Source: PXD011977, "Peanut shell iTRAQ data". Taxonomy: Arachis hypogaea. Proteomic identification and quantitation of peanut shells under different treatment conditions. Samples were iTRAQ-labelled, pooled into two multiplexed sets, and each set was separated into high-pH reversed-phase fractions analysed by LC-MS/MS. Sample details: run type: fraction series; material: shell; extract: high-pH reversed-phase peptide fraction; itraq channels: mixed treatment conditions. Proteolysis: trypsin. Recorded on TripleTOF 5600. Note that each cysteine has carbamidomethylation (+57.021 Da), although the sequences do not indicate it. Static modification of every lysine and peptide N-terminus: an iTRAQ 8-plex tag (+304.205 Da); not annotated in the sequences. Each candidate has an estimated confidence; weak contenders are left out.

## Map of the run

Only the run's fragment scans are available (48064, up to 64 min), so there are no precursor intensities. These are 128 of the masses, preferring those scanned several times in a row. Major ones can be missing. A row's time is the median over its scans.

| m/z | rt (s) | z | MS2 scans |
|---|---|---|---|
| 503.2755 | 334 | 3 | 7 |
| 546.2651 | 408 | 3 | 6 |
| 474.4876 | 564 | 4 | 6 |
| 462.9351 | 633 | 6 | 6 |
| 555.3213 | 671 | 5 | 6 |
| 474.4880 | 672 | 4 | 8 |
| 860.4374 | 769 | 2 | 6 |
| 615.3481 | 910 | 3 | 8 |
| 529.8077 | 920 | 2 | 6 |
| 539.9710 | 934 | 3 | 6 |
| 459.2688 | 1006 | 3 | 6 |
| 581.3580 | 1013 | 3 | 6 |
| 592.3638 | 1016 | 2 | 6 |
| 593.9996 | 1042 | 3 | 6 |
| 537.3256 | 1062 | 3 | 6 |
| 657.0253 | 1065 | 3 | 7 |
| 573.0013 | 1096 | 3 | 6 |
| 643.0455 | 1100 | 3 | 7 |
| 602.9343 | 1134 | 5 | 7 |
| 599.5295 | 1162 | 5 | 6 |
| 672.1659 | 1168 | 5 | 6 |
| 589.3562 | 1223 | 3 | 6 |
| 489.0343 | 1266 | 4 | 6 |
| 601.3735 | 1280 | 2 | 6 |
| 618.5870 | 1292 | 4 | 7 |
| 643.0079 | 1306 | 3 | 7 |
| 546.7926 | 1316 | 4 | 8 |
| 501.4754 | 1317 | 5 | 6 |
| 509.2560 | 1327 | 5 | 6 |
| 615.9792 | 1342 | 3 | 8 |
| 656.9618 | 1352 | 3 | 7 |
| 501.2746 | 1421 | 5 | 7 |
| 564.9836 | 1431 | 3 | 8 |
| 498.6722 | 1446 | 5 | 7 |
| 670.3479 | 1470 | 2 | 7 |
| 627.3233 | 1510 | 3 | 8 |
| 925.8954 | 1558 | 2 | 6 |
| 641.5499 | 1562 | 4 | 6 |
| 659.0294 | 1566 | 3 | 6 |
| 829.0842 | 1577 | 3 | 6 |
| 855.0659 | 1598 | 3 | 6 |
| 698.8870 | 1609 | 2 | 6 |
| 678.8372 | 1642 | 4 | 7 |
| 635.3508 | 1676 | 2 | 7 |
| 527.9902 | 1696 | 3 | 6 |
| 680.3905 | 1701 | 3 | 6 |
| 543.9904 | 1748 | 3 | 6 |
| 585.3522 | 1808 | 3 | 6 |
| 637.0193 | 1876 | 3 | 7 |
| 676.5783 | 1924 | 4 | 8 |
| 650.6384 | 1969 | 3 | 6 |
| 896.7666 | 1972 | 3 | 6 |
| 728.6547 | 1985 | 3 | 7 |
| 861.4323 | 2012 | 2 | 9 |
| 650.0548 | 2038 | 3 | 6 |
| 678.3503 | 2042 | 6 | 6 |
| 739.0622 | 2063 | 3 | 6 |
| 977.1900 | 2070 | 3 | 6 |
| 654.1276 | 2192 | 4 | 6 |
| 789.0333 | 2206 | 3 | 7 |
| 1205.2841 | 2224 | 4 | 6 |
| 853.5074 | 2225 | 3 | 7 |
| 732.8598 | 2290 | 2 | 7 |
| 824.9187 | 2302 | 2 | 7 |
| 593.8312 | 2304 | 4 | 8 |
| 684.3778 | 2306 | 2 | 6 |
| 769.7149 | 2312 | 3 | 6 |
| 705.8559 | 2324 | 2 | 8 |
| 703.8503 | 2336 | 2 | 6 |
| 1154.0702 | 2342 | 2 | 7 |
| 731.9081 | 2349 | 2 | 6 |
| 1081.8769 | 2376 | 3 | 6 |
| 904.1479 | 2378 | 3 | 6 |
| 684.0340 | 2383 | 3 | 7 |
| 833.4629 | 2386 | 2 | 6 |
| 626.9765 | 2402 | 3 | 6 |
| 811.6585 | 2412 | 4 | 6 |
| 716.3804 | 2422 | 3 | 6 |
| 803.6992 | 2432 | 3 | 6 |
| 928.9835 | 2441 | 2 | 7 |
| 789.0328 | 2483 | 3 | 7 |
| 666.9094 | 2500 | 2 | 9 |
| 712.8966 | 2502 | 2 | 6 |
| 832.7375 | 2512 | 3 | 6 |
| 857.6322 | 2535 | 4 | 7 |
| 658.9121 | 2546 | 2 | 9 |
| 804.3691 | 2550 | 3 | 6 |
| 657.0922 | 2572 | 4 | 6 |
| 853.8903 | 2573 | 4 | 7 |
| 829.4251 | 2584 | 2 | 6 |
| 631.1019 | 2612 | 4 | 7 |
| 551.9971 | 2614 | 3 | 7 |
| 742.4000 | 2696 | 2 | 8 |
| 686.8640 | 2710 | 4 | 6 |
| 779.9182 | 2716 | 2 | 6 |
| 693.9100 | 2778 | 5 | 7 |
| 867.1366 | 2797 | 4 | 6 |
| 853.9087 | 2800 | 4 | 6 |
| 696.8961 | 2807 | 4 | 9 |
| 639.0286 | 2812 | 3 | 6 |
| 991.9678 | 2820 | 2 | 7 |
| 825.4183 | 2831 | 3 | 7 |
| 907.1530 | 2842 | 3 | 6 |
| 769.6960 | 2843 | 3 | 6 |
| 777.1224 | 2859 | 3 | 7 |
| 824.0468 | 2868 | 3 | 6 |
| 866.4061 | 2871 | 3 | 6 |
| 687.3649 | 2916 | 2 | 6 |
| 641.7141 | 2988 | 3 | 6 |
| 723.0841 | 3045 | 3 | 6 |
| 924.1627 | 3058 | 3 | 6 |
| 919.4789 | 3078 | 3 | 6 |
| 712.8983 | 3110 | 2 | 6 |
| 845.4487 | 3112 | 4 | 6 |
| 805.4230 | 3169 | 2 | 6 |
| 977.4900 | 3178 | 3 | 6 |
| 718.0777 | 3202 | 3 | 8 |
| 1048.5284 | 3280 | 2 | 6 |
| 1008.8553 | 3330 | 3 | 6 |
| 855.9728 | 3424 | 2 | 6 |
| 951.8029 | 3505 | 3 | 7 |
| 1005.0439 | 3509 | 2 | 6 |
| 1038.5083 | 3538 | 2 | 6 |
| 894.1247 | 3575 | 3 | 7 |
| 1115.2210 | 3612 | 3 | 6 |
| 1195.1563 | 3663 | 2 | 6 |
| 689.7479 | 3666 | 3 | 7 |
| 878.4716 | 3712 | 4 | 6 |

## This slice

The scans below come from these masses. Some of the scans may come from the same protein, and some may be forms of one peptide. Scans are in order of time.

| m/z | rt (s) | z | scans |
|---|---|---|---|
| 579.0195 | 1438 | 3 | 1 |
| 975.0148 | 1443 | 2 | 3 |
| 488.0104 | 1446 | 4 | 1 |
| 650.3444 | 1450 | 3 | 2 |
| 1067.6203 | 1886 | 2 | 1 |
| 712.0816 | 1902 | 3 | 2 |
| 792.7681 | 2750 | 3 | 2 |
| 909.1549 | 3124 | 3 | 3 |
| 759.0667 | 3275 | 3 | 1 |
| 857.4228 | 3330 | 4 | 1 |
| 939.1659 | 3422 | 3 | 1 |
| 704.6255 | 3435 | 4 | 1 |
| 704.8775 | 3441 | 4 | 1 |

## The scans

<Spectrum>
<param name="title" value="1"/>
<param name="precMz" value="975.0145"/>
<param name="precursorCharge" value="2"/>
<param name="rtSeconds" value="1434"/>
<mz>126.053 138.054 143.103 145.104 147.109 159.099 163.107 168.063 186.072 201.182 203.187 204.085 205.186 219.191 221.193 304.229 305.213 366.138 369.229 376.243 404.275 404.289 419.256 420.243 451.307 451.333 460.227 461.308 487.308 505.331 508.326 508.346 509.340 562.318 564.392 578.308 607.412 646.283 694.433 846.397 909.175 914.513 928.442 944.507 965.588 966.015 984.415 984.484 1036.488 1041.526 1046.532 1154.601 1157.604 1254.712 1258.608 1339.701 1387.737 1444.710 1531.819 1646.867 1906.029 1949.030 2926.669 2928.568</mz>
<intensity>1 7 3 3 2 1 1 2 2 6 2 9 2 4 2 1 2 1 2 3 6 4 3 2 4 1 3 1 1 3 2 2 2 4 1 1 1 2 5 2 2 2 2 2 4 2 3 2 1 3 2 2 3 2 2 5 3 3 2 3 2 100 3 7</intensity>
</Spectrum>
What each peak is: intact tag = 305.213; b1+ = 376.243; y1+ = 451.307; b3+ = 562.318; y2+ = 564.392; y6+ = 965.588; precursor-H2O++ = 966.015; b6+ = 984.415; y9+ = 1387.737
Leading candidate: AADCFDLSNSLK (prob. 90%)
Source protein: DUF7705 domain-containing protein (Ahy_B06g080789, A0A444YJ11)

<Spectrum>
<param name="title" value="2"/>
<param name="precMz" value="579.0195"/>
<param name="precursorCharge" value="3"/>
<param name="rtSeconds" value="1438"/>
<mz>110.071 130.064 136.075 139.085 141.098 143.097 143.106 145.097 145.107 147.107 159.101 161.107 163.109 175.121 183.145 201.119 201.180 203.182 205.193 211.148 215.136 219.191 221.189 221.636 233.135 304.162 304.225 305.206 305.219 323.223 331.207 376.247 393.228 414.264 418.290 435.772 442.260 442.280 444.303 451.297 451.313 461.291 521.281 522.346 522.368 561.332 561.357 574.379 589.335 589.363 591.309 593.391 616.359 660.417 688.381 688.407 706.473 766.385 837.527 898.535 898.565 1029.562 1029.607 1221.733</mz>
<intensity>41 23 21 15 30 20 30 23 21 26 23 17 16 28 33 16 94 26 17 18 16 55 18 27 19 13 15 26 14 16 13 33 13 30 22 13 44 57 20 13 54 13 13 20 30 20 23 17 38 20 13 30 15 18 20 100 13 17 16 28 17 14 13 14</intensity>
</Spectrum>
What each peak is: immonium H = 110.071; b1++ = 221.636; b4++ = 393.228; a1+ = 414.264; b1+ = 442.260; y1+ = 451.313; y2+ = 522.346; a2+ = 561.332; b2+ = 589.335; y3+ = 593.391; a3+ = 660.417; b3+ = 688.407; y4+ = 706.473; y5+ = 837.527; b5+ = 898.535; b6+ = 1029.562
Leading candidate: HFVPLMIAAK (prob. 99%)
Source protein: NADPH-dependent pterin aldehyde reductase (DS421_19g654290, A0A6B9VA96)

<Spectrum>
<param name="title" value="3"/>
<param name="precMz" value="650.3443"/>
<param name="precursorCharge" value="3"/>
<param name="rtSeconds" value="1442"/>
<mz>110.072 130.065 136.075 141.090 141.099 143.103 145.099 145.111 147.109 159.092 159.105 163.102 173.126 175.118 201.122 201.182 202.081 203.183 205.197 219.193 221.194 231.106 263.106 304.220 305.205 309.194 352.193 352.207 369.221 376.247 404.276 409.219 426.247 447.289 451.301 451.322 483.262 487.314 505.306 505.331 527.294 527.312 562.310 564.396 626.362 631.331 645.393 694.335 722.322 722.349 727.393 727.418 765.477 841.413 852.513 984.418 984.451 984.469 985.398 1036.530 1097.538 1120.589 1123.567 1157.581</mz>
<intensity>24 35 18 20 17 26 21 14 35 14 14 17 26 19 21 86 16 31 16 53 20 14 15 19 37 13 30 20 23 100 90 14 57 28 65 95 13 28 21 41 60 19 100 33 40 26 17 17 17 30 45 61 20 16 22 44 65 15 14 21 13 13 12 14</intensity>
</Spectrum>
The same neutral mass as scan 1, at another charge and at about the same time. The peaks in common include that scan's b1+, b3+ and y2+.
What each peak is: b1+ = 376.247; b2+ = 447.289; y1+ = 451.322; b3+ = 562.310; y2+ = 564.396; b4+ = 722.349; y4+ = 765.477; y5+ = 852.513; b6+ = 984.451; b7+ = 1097.538
Leading candidate: AADCFDLSNSLK (prob. 99%)
Source protein: DUF7705 domain-containing protein (Ahy_B06g080789, A0A444YJ11)

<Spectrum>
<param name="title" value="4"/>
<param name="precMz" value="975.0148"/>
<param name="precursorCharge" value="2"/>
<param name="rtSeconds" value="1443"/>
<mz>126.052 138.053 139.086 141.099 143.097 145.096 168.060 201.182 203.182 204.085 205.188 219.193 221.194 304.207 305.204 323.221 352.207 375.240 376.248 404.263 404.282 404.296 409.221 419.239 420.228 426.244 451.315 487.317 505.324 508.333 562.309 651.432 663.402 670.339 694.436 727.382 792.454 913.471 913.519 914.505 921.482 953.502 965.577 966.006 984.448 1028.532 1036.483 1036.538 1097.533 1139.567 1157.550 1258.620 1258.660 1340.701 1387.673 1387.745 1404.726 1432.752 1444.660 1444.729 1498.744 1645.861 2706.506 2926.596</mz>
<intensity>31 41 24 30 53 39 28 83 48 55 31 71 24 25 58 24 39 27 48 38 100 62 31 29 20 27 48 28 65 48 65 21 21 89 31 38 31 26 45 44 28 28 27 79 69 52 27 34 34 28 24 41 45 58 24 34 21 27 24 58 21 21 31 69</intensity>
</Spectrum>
The same precursor as scan 1 and at about the same time. Recurring here: scan 1's b1+, b3+, y1+, y6+ and y9+.
What each peak is: b1+ = 376.248; y1+ = 451.315; b3+ = 562.309; y3+ = 651.432; y6+ = 965.577; precursor-H2O++ = 966.006; b6+ = 984.448; b7+ = 1097.533; y9+ = 1387.745; b11+ = 1498.744
Leading candidate: AADCFDLSNSLK (prob. 99%)
Source protein: DUF7705 domain-containing protein (Ahy_B06g080789, A0A444YJ11)

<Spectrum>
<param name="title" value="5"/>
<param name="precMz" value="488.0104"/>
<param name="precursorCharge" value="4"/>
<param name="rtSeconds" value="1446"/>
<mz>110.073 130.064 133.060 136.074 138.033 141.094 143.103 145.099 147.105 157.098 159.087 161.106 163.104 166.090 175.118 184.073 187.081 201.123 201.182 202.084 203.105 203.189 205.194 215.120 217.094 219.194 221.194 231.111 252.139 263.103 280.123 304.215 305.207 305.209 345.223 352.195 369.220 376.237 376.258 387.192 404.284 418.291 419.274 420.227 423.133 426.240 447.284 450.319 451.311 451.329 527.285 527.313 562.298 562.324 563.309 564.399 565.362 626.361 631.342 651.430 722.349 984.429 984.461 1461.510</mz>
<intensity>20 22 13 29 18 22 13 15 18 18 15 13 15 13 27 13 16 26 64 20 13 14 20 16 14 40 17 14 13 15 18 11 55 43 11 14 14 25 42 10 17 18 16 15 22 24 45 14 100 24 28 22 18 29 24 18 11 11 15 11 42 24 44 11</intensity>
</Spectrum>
Same neutral mass as scan 3, in a different charge state and at about the same time. Recurring here: that scan's b2+, b3+, b4+, b6+, y1+ and y2+.
What each peak is: intact tag = 305.209; b2+ = 447.284; y1+ = 451.311; b3+ = 562.324; y2+ = 564.399; y3+ = 651.430; b4+ = 722.349; b6+ = 984.429
Leading candidate: AADCFDLSNSLK (prob. 99%)
Source protein: DUF7705 domain-containing protein (Ahy_B06g080789, A0A444YJ11)

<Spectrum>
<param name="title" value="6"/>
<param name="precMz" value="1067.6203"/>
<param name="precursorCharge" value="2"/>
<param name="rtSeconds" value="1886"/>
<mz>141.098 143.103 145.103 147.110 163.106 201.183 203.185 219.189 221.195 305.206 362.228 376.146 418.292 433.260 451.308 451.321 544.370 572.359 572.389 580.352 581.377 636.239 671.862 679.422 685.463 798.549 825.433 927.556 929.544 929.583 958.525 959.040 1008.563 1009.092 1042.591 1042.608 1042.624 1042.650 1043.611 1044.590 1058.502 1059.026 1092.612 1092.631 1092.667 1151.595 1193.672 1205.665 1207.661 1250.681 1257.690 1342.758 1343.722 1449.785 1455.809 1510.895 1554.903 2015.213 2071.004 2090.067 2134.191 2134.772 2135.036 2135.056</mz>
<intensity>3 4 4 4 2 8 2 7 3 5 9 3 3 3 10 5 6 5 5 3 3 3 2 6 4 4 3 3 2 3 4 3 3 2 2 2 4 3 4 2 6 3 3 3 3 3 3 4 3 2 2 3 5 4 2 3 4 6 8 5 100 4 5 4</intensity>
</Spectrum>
What each peak is: b1+ = 362.228; y1+ = 451.321; a3+ = 544.370; y2+ = 580.352; b9++ = 671.862; y3+ = 679.422; b4+ = 685.463; b5+ = 798.549; y5+ = 929.583; b7+ = 1042.608; y6+ = 1092.631; b8+ = 1205.665; y7+ = 1207.661; y9+ = 1449.785; b10+ = 1455.809; b11+ = 1554.903
Leading candidate: GPILLEDYHLVEK (prob. 99%)
Source protein: Catalase (Ahy_A07g034852, A0A445CCX1)

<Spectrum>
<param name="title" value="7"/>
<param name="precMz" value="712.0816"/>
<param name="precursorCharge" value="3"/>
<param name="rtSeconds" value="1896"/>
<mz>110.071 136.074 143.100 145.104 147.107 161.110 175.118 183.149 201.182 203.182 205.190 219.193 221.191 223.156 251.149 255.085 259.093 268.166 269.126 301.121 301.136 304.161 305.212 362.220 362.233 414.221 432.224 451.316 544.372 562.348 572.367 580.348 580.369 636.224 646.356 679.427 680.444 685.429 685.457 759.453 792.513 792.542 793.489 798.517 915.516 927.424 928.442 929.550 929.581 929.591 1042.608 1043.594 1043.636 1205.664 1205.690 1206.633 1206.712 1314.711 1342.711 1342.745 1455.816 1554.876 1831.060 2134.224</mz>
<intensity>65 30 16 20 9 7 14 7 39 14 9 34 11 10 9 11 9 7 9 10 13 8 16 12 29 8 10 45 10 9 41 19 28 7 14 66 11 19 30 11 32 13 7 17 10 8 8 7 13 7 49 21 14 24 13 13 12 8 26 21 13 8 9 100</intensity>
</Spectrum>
The same neutral mass as scan 6, at another charge and at about the same time. Shared peaks include scan 6's b4+, b7+, b8+, b10+, b11+, y1+, y3+ and y5+.
What each peak is: immonium H = 110.071; immonium Y = 136.074; internal HL-CO = 223.156; internal HL = 251.149; intact tag = 305.212; b1+ = 362.233; y1+ = 451.316; a3+ = 544.372; y2-H2O+ = 562.348; b3+ = 572.367; y2+ = 580.369; y3+ = 679.427; b4+ = 685.457; y4+ = 792.513; y5+ = 929.581; b7+ = 1042.608; b8+ = 1205.664; b9+ = 1342.745; b10+ = 1455.816; b11+ = 1554.876; precursor+ = 2134.224
Leading candidate: GPILLEDYHLVEK (prob. 99%)
Source protein: Catalase (Ahy_A07g034852, A0A445CCX1)

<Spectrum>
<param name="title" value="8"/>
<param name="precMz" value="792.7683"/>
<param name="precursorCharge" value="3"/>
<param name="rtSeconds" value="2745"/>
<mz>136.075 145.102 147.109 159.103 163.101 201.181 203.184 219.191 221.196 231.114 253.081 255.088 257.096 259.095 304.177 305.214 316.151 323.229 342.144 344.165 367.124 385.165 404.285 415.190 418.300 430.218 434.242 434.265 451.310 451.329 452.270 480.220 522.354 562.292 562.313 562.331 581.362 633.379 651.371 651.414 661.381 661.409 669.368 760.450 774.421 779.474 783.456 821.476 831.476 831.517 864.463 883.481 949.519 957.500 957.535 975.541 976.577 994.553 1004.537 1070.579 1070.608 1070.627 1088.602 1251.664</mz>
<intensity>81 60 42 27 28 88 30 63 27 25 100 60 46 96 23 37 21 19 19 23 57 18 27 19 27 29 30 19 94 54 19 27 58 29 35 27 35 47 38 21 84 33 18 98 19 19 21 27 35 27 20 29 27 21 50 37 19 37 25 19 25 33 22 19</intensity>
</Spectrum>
What each peak is: immonium Y = 136.075; intact tag = 305.214; y1+ = 451.310; y2+ = 522.354; b2+ = 562.313; a3+ = 633.379; b3+ = 661.381; b4+ = 760.450; b5+ = 831.476; y5+ = 883.481; b7-H2O+ = 957.535; b7+ = 975.541; b8-H2O+ = 1070.608; b9+ = 1251.664
Leading candidate: EQVVAGSIYEITMEAK (prob. 99%)
Source protein: Cysteine proteinase inhibitor (Ahy_B04g073231, A0A444ZPW8)

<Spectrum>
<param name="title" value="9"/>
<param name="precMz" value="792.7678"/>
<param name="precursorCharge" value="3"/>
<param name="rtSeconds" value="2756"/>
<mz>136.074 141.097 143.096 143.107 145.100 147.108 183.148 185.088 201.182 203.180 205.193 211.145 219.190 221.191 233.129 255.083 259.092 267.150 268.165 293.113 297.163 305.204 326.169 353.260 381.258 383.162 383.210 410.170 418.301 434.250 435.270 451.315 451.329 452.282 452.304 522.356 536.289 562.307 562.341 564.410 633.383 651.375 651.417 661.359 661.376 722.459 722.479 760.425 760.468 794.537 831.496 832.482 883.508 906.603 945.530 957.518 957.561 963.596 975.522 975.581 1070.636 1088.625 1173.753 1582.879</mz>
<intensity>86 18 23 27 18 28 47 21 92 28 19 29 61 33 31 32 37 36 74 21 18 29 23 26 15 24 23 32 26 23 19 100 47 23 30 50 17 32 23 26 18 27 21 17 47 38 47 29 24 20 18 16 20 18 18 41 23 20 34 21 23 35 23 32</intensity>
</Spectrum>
Same precursor as scan 8 and at about the same time. Recurring here: scan 8's b2+, b3+, b7+, y1+ and y2+.
What each peak is: immonium Y = 136.074; y4-NH3++ = 383.210; b1+ = 434.250; y1+ = 451.315; y2+ = 522.356; b2+ = 562.307; a3+ = 633.383; b3+ = 661.376; b5+ = 831.496; b7-H2O+ = 957.518; b7+ = 975.522; b8+ = 1088.625
Leading candidate: EQVVAGSIYEITMEAK (prob. 99%)
Source protein: Cysteine proteinase inhibitor (Ahy_B04g073231, A0A444ZPW8)

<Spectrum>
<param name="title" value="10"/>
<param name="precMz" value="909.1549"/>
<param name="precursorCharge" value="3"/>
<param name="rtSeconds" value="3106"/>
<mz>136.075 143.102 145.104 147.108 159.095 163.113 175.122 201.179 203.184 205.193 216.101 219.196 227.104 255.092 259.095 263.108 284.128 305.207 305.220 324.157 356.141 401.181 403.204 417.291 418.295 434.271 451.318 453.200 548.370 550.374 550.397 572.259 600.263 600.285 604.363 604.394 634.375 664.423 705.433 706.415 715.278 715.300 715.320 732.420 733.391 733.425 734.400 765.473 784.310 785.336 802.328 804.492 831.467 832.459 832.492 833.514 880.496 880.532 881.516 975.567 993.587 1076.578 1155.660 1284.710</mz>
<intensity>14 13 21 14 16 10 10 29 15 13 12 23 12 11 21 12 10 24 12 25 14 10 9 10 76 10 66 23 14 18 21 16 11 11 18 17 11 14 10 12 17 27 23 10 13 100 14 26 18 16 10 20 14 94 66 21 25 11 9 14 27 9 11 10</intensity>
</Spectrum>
What each peak is: internal PPE = 324.157; b1+ = 418.295; y1+ = 451.318; internal PPEE = 453.200; y2+ = 550.397; internal PPEEF = 600.263; y3+ = 664.423; a3+ = 705.433; b3+ = 733.425; y4+ = 765.473; a4+ = 804.492; b4+ = 832.492; y5+ = 880.496; y6-H2O+ = 975.567; y6+ = 993.587
Leading candidate: IWEVPPEEFDSVLDTNVK (prob. 99%)
Source protein: NADPH-dependent pterin aldehyde reductase (DS421_19g654290, A0A6B9VA96)

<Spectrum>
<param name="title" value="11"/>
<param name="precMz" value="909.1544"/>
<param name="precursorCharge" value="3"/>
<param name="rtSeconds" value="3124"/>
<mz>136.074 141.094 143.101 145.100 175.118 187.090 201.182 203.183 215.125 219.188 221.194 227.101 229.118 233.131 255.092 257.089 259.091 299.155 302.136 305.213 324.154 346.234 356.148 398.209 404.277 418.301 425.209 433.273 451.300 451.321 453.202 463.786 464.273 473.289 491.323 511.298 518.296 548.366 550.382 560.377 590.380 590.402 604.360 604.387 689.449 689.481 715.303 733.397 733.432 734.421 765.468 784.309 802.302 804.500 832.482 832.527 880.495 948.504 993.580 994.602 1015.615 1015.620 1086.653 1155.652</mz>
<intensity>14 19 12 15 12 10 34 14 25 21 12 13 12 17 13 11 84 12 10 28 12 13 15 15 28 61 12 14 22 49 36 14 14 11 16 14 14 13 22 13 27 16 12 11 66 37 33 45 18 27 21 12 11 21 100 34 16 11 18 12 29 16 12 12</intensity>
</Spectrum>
Same precursor as scan 10 and at about the same time. Recurring here: that scan's b1+, b3+, b4+, y1+, y4+, y5+ and y6+.
What each peak is: internal DSV = 302.136; intact tag = 305.213; internal PPE = 324.154; internal PEE = 356.148; b1+ = 418.301; y1+ = 451.321; y2+ = 550.382; b2+ = 604.387; b3+ = 733.432; y4+ = 765.468; b4+ = 832.482; y5+ = 880.495; y6+ = 993.580; b7+ = 1155.652
Leading candidate: IWEVPPEEFDSVLDTNVK (prob. 99%)
Source protein: NADPH-dependent pterin aldehyde reductase (DS421_19g654290, A0A6B9VA96)

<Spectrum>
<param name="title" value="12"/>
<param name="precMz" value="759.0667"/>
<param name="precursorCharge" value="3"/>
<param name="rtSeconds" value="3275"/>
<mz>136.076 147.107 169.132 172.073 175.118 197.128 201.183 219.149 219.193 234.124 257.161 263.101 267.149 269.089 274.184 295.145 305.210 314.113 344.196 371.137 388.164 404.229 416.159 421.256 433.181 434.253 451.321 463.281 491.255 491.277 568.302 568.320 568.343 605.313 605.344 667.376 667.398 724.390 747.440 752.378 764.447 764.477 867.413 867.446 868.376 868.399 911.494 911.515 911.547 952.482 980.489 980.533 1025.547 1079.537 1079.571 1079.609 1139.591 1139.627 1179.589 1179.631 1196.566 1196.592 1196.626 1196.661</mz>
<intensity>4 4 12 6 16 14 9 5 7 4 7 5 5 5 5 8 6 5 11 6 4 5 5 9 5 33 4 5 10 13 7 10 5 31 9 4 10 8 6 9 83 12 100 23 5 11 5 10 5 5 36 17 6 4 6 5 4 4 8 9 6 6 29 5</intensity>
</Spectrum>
What each peak is: internal PV-CO = 169.132; internal GN = 172.073; y1+ = 175.118; internal PV = 197.128; y2-NH3+ = 257.161; internal FD = 263.101; internal FF-CO = 267.149; y2+ = 274.184; internal FF = 295.145; intact tag = 305.210; internal FPV = 344.196; y3-NH3+ = 404.229; y3+ = 421.256; internal GNNF = 433.181; b1+ = 434.253; a2+ = 463.281; b2+ = 491.277; y4+ = 568.320; b3+ = 605.313; y5+ = 667.398; a4+ = 724.390; b4+ = 752.378; y6+ = 764.447; b5+ = 867.413; y7+ = 911.515; b6+ = 980.489; y8+ = 1025.547; b7+ = 1079.571; y9+ = 1139.591; y10-NH3+ = 1179.589; y10+ = 1196.626
Leading candidate: EGNFDLVGNNFPVFFVR (prob. 99%)
Source protein: Catalase (Ahy_A07g034852, A0A445CCX1)

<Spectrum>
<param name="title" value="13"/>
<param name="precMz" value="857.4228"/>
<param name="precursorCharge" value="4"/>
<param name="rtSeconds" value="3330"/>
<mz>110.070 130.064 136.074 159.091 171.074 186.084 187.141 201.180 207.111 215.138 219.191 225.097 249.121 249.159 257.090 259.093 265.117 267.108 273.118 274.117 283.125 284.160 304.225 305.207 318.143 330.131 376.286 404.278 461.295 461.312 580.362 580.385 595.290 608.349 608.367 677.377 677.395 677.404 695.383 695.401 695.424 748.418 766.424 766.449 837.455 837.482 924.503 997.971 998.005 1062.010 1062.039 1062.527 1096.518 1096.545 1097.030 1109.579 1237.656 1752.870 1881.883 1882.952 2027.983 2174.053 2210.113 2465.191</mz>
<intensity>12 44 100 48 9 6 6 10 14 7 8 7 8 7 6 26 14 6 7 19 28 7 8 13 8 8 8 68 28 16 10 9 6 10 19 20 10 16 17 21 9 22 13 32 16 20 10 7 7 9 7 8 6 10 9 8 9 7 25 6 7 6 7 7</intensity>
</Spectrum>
What each peak is: nothing assigned
Leading candidate: no confident match

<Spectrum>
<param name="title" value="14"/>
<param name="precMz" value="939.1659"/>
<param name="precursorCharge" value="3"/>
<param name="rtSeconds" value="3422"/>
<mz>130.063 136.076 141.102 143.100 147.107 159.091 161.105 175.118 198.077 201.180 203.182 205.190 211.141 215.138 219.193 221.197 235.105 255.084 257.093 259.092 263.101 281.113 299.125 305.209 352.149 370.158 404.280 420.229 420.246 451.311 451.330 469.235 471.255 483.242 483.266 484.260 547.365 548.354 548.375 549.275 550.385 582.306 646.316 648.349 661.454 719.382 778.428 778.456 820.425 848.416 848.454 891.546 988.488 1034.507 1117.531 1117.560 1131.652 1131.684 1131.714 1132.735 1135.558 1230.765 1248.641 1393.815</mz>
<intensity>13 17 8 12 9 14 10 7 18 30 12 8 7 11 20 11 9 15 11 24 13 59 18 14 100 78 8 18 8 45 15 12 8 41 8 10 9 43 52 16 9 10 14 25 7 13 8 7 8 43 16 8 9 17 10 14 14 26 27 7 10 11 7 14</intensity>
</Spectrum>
What each peak is: immonium W = 159.091; intact tag = 305.209; b1+ = 420.246; y1+ = 451.311; y2+ = 548.375; b2+ = 549.275; b3+ = 648.349; b4+ = 719.382; y4+ = 778.456; b5+ = 848.416; y5+ = 891.546; b6+ = 1034.507; b7-H2O+ = 1117.560; b7+ = 1135.558; b8+ = 1248.641
Leading candidate: DEVAEWTLSDFDVILTEPK (prob. 99%)
Source protein: DUF7705 domain-containing protein (Ahy_B06g080789, A0A444YJ11)

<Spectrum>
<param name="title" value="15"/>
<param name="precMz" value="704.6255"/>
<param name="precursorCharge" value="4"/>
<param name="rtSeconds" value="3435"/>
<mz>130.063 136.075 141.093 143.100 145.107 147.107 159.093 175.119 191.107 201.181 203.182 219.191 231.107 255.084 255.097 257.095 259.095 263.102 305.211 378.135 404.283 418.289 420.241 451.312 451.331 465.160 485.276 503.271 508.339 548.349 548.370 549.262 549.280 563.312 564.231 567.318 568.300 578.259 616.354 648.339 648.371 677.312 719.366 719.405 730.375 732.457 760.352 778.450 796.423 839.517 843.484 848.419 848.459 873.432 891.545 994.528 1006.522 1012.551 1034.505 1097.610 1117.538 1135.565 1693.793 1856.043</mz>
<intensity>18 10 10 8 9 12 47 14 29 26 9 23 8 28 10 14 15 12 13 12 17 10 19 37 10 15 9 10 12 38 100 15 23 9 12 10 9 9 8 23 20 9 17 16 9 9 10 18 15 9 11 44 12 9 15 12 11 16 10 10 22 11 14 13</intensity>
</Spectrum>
Same neutral mass as scan 14, at another charge and at about the same time. Shared peaks include that scan's b3+, b5+, b6+, b7+, y1+, y2+, y4+ and y5+.
What each peak is: immonium W = 159.093; intact tag = 305.211; b1+ = 420.241; y1+ = 451.312; internal SDFD = 465.160; y2+ = 548.370; b2+ = 549.280; b3+ = 648.339; y4+ = 778.450; b5+ = 848.419; y5+ = 891.545; b6+ = 1034.505; b7-H2O+ = 1117.538; b7+ = 1135.565
Leading candidate: DEVAEWTLSDFDVILTEPK (prob. 99%)
Source protein: DUF7705 domain-containing protein (Ahy_B06g080789, A0A444YJ11)

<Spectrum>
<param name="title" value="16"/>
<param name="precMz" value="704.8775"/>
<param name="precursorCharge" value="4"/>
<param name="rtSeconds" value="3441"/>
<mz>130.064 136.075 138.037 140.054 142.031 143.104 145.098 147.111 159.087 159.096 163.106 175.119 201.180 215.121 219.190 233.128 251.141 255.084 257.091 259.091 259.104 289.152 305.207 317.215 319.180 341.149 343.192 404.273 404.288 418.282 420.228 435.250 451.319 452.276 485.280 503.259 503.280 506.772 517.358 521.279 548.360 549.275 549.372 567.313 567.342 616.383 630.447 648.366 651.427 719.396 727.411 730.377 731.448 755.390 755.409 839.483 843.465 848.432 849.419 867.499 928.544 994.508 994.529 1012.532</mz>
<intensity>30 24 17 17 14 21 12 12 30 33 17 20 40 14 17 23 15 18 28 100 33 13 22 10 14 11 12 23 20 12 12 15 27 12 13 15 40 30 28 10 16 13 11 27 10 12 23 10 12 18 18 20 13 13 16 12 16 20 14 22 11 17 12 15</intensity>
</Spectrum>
What each peak is: y1+ = 451.319; a2+ = 521.279; y2+ = 548.360; b2+ = 549.275; b4+ = 719.396; b5+ = 848.432
Leading candidate: DEVAEWTLSDFDVILTEPK as its M+1 isotope (prob. 40%)
Source protein: DUF7705 domain-containing protein (Ahy_B06g080789, A0A444YJ11), if the peptide is right

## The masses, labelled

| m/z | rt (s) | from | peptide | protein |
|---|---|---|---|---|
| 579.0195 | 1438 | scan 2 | HFVPLMIAAK | NADPH-dependent pterin aldehyde reductase (A0A6B9VA96) |
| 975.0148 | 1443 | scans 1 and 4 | AADCFDLSNSLK | DUF7705 domain-containing protein (A0A444YJ11) |
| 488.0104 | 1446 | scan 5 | AADCFDLSNSLK | DUF7705 domain-containing protein (A0A444YJ11) |
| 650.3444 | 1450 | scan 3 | AADCFDLSNSLK | DUF7705 domain-containing protein (A0A444YJ11) |
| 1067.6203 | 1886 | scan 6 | GPILLEDYHLVEK | Catalase (A0A445CCX1) |
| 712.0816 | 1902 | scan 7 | GPILLEDYHLVEK | Catalase (A0A445CCX1) |
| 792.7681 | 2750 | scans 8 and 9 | EQVVAGSIYEITMEAK | Cysteine proteinase inhibitor (A0A444ZPW8) |
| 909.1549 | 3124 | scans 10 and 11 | IWEVPPEEFDSVLDTNVK | NADPH-dependent pterin aldehyde reductase (A0A6B9VA96) |
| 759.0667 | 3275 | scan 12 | EGNFDLVGNNFPVFFVR | Catalase (A0A445CCX1) |
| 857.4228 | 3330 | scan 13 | unknown | - |
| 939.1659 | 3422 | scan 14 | DEVAEWTLSDFDVILTEPK | DUF7705 domain-containing protein (A0A444YJ11) |
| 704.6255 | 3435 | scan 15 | DEVAEWTLSDFDVILTEPK | DUF7705 domain-containing protein (A0A444YJ11) |
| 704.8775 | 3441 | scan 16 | DEVAEWTLSDFDVILTEPK as its M+1 isotope (only a guess) | DUF7705 domain-containing protein (A0A444YJ11), if the peptide is right |

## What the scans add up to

- Scans 1, 3, 4, 5, 14 and 15: 2 peptides of DUF7705 domain-containing protein (Ahy_B06g080789, A0A444YJ11). These scans cover residues 94-105 and 495-513 of its 514 residues. Scan 16 may belong here too.
- Scans 2, 10 and 11: 2 peptides of NADPH-dependent pterin aldehyde reductase (DS421_19g654290, A0A6B9VA96). These scans cover residues 102-119 and 127-136 of its 235 residues.
- Scans 6, 7 and 12: 2 peptides of Catalase (Ahy_A07g034852, A0A445CCX1). These scans cover residues 38-50 and 130-146 of its 494 residues.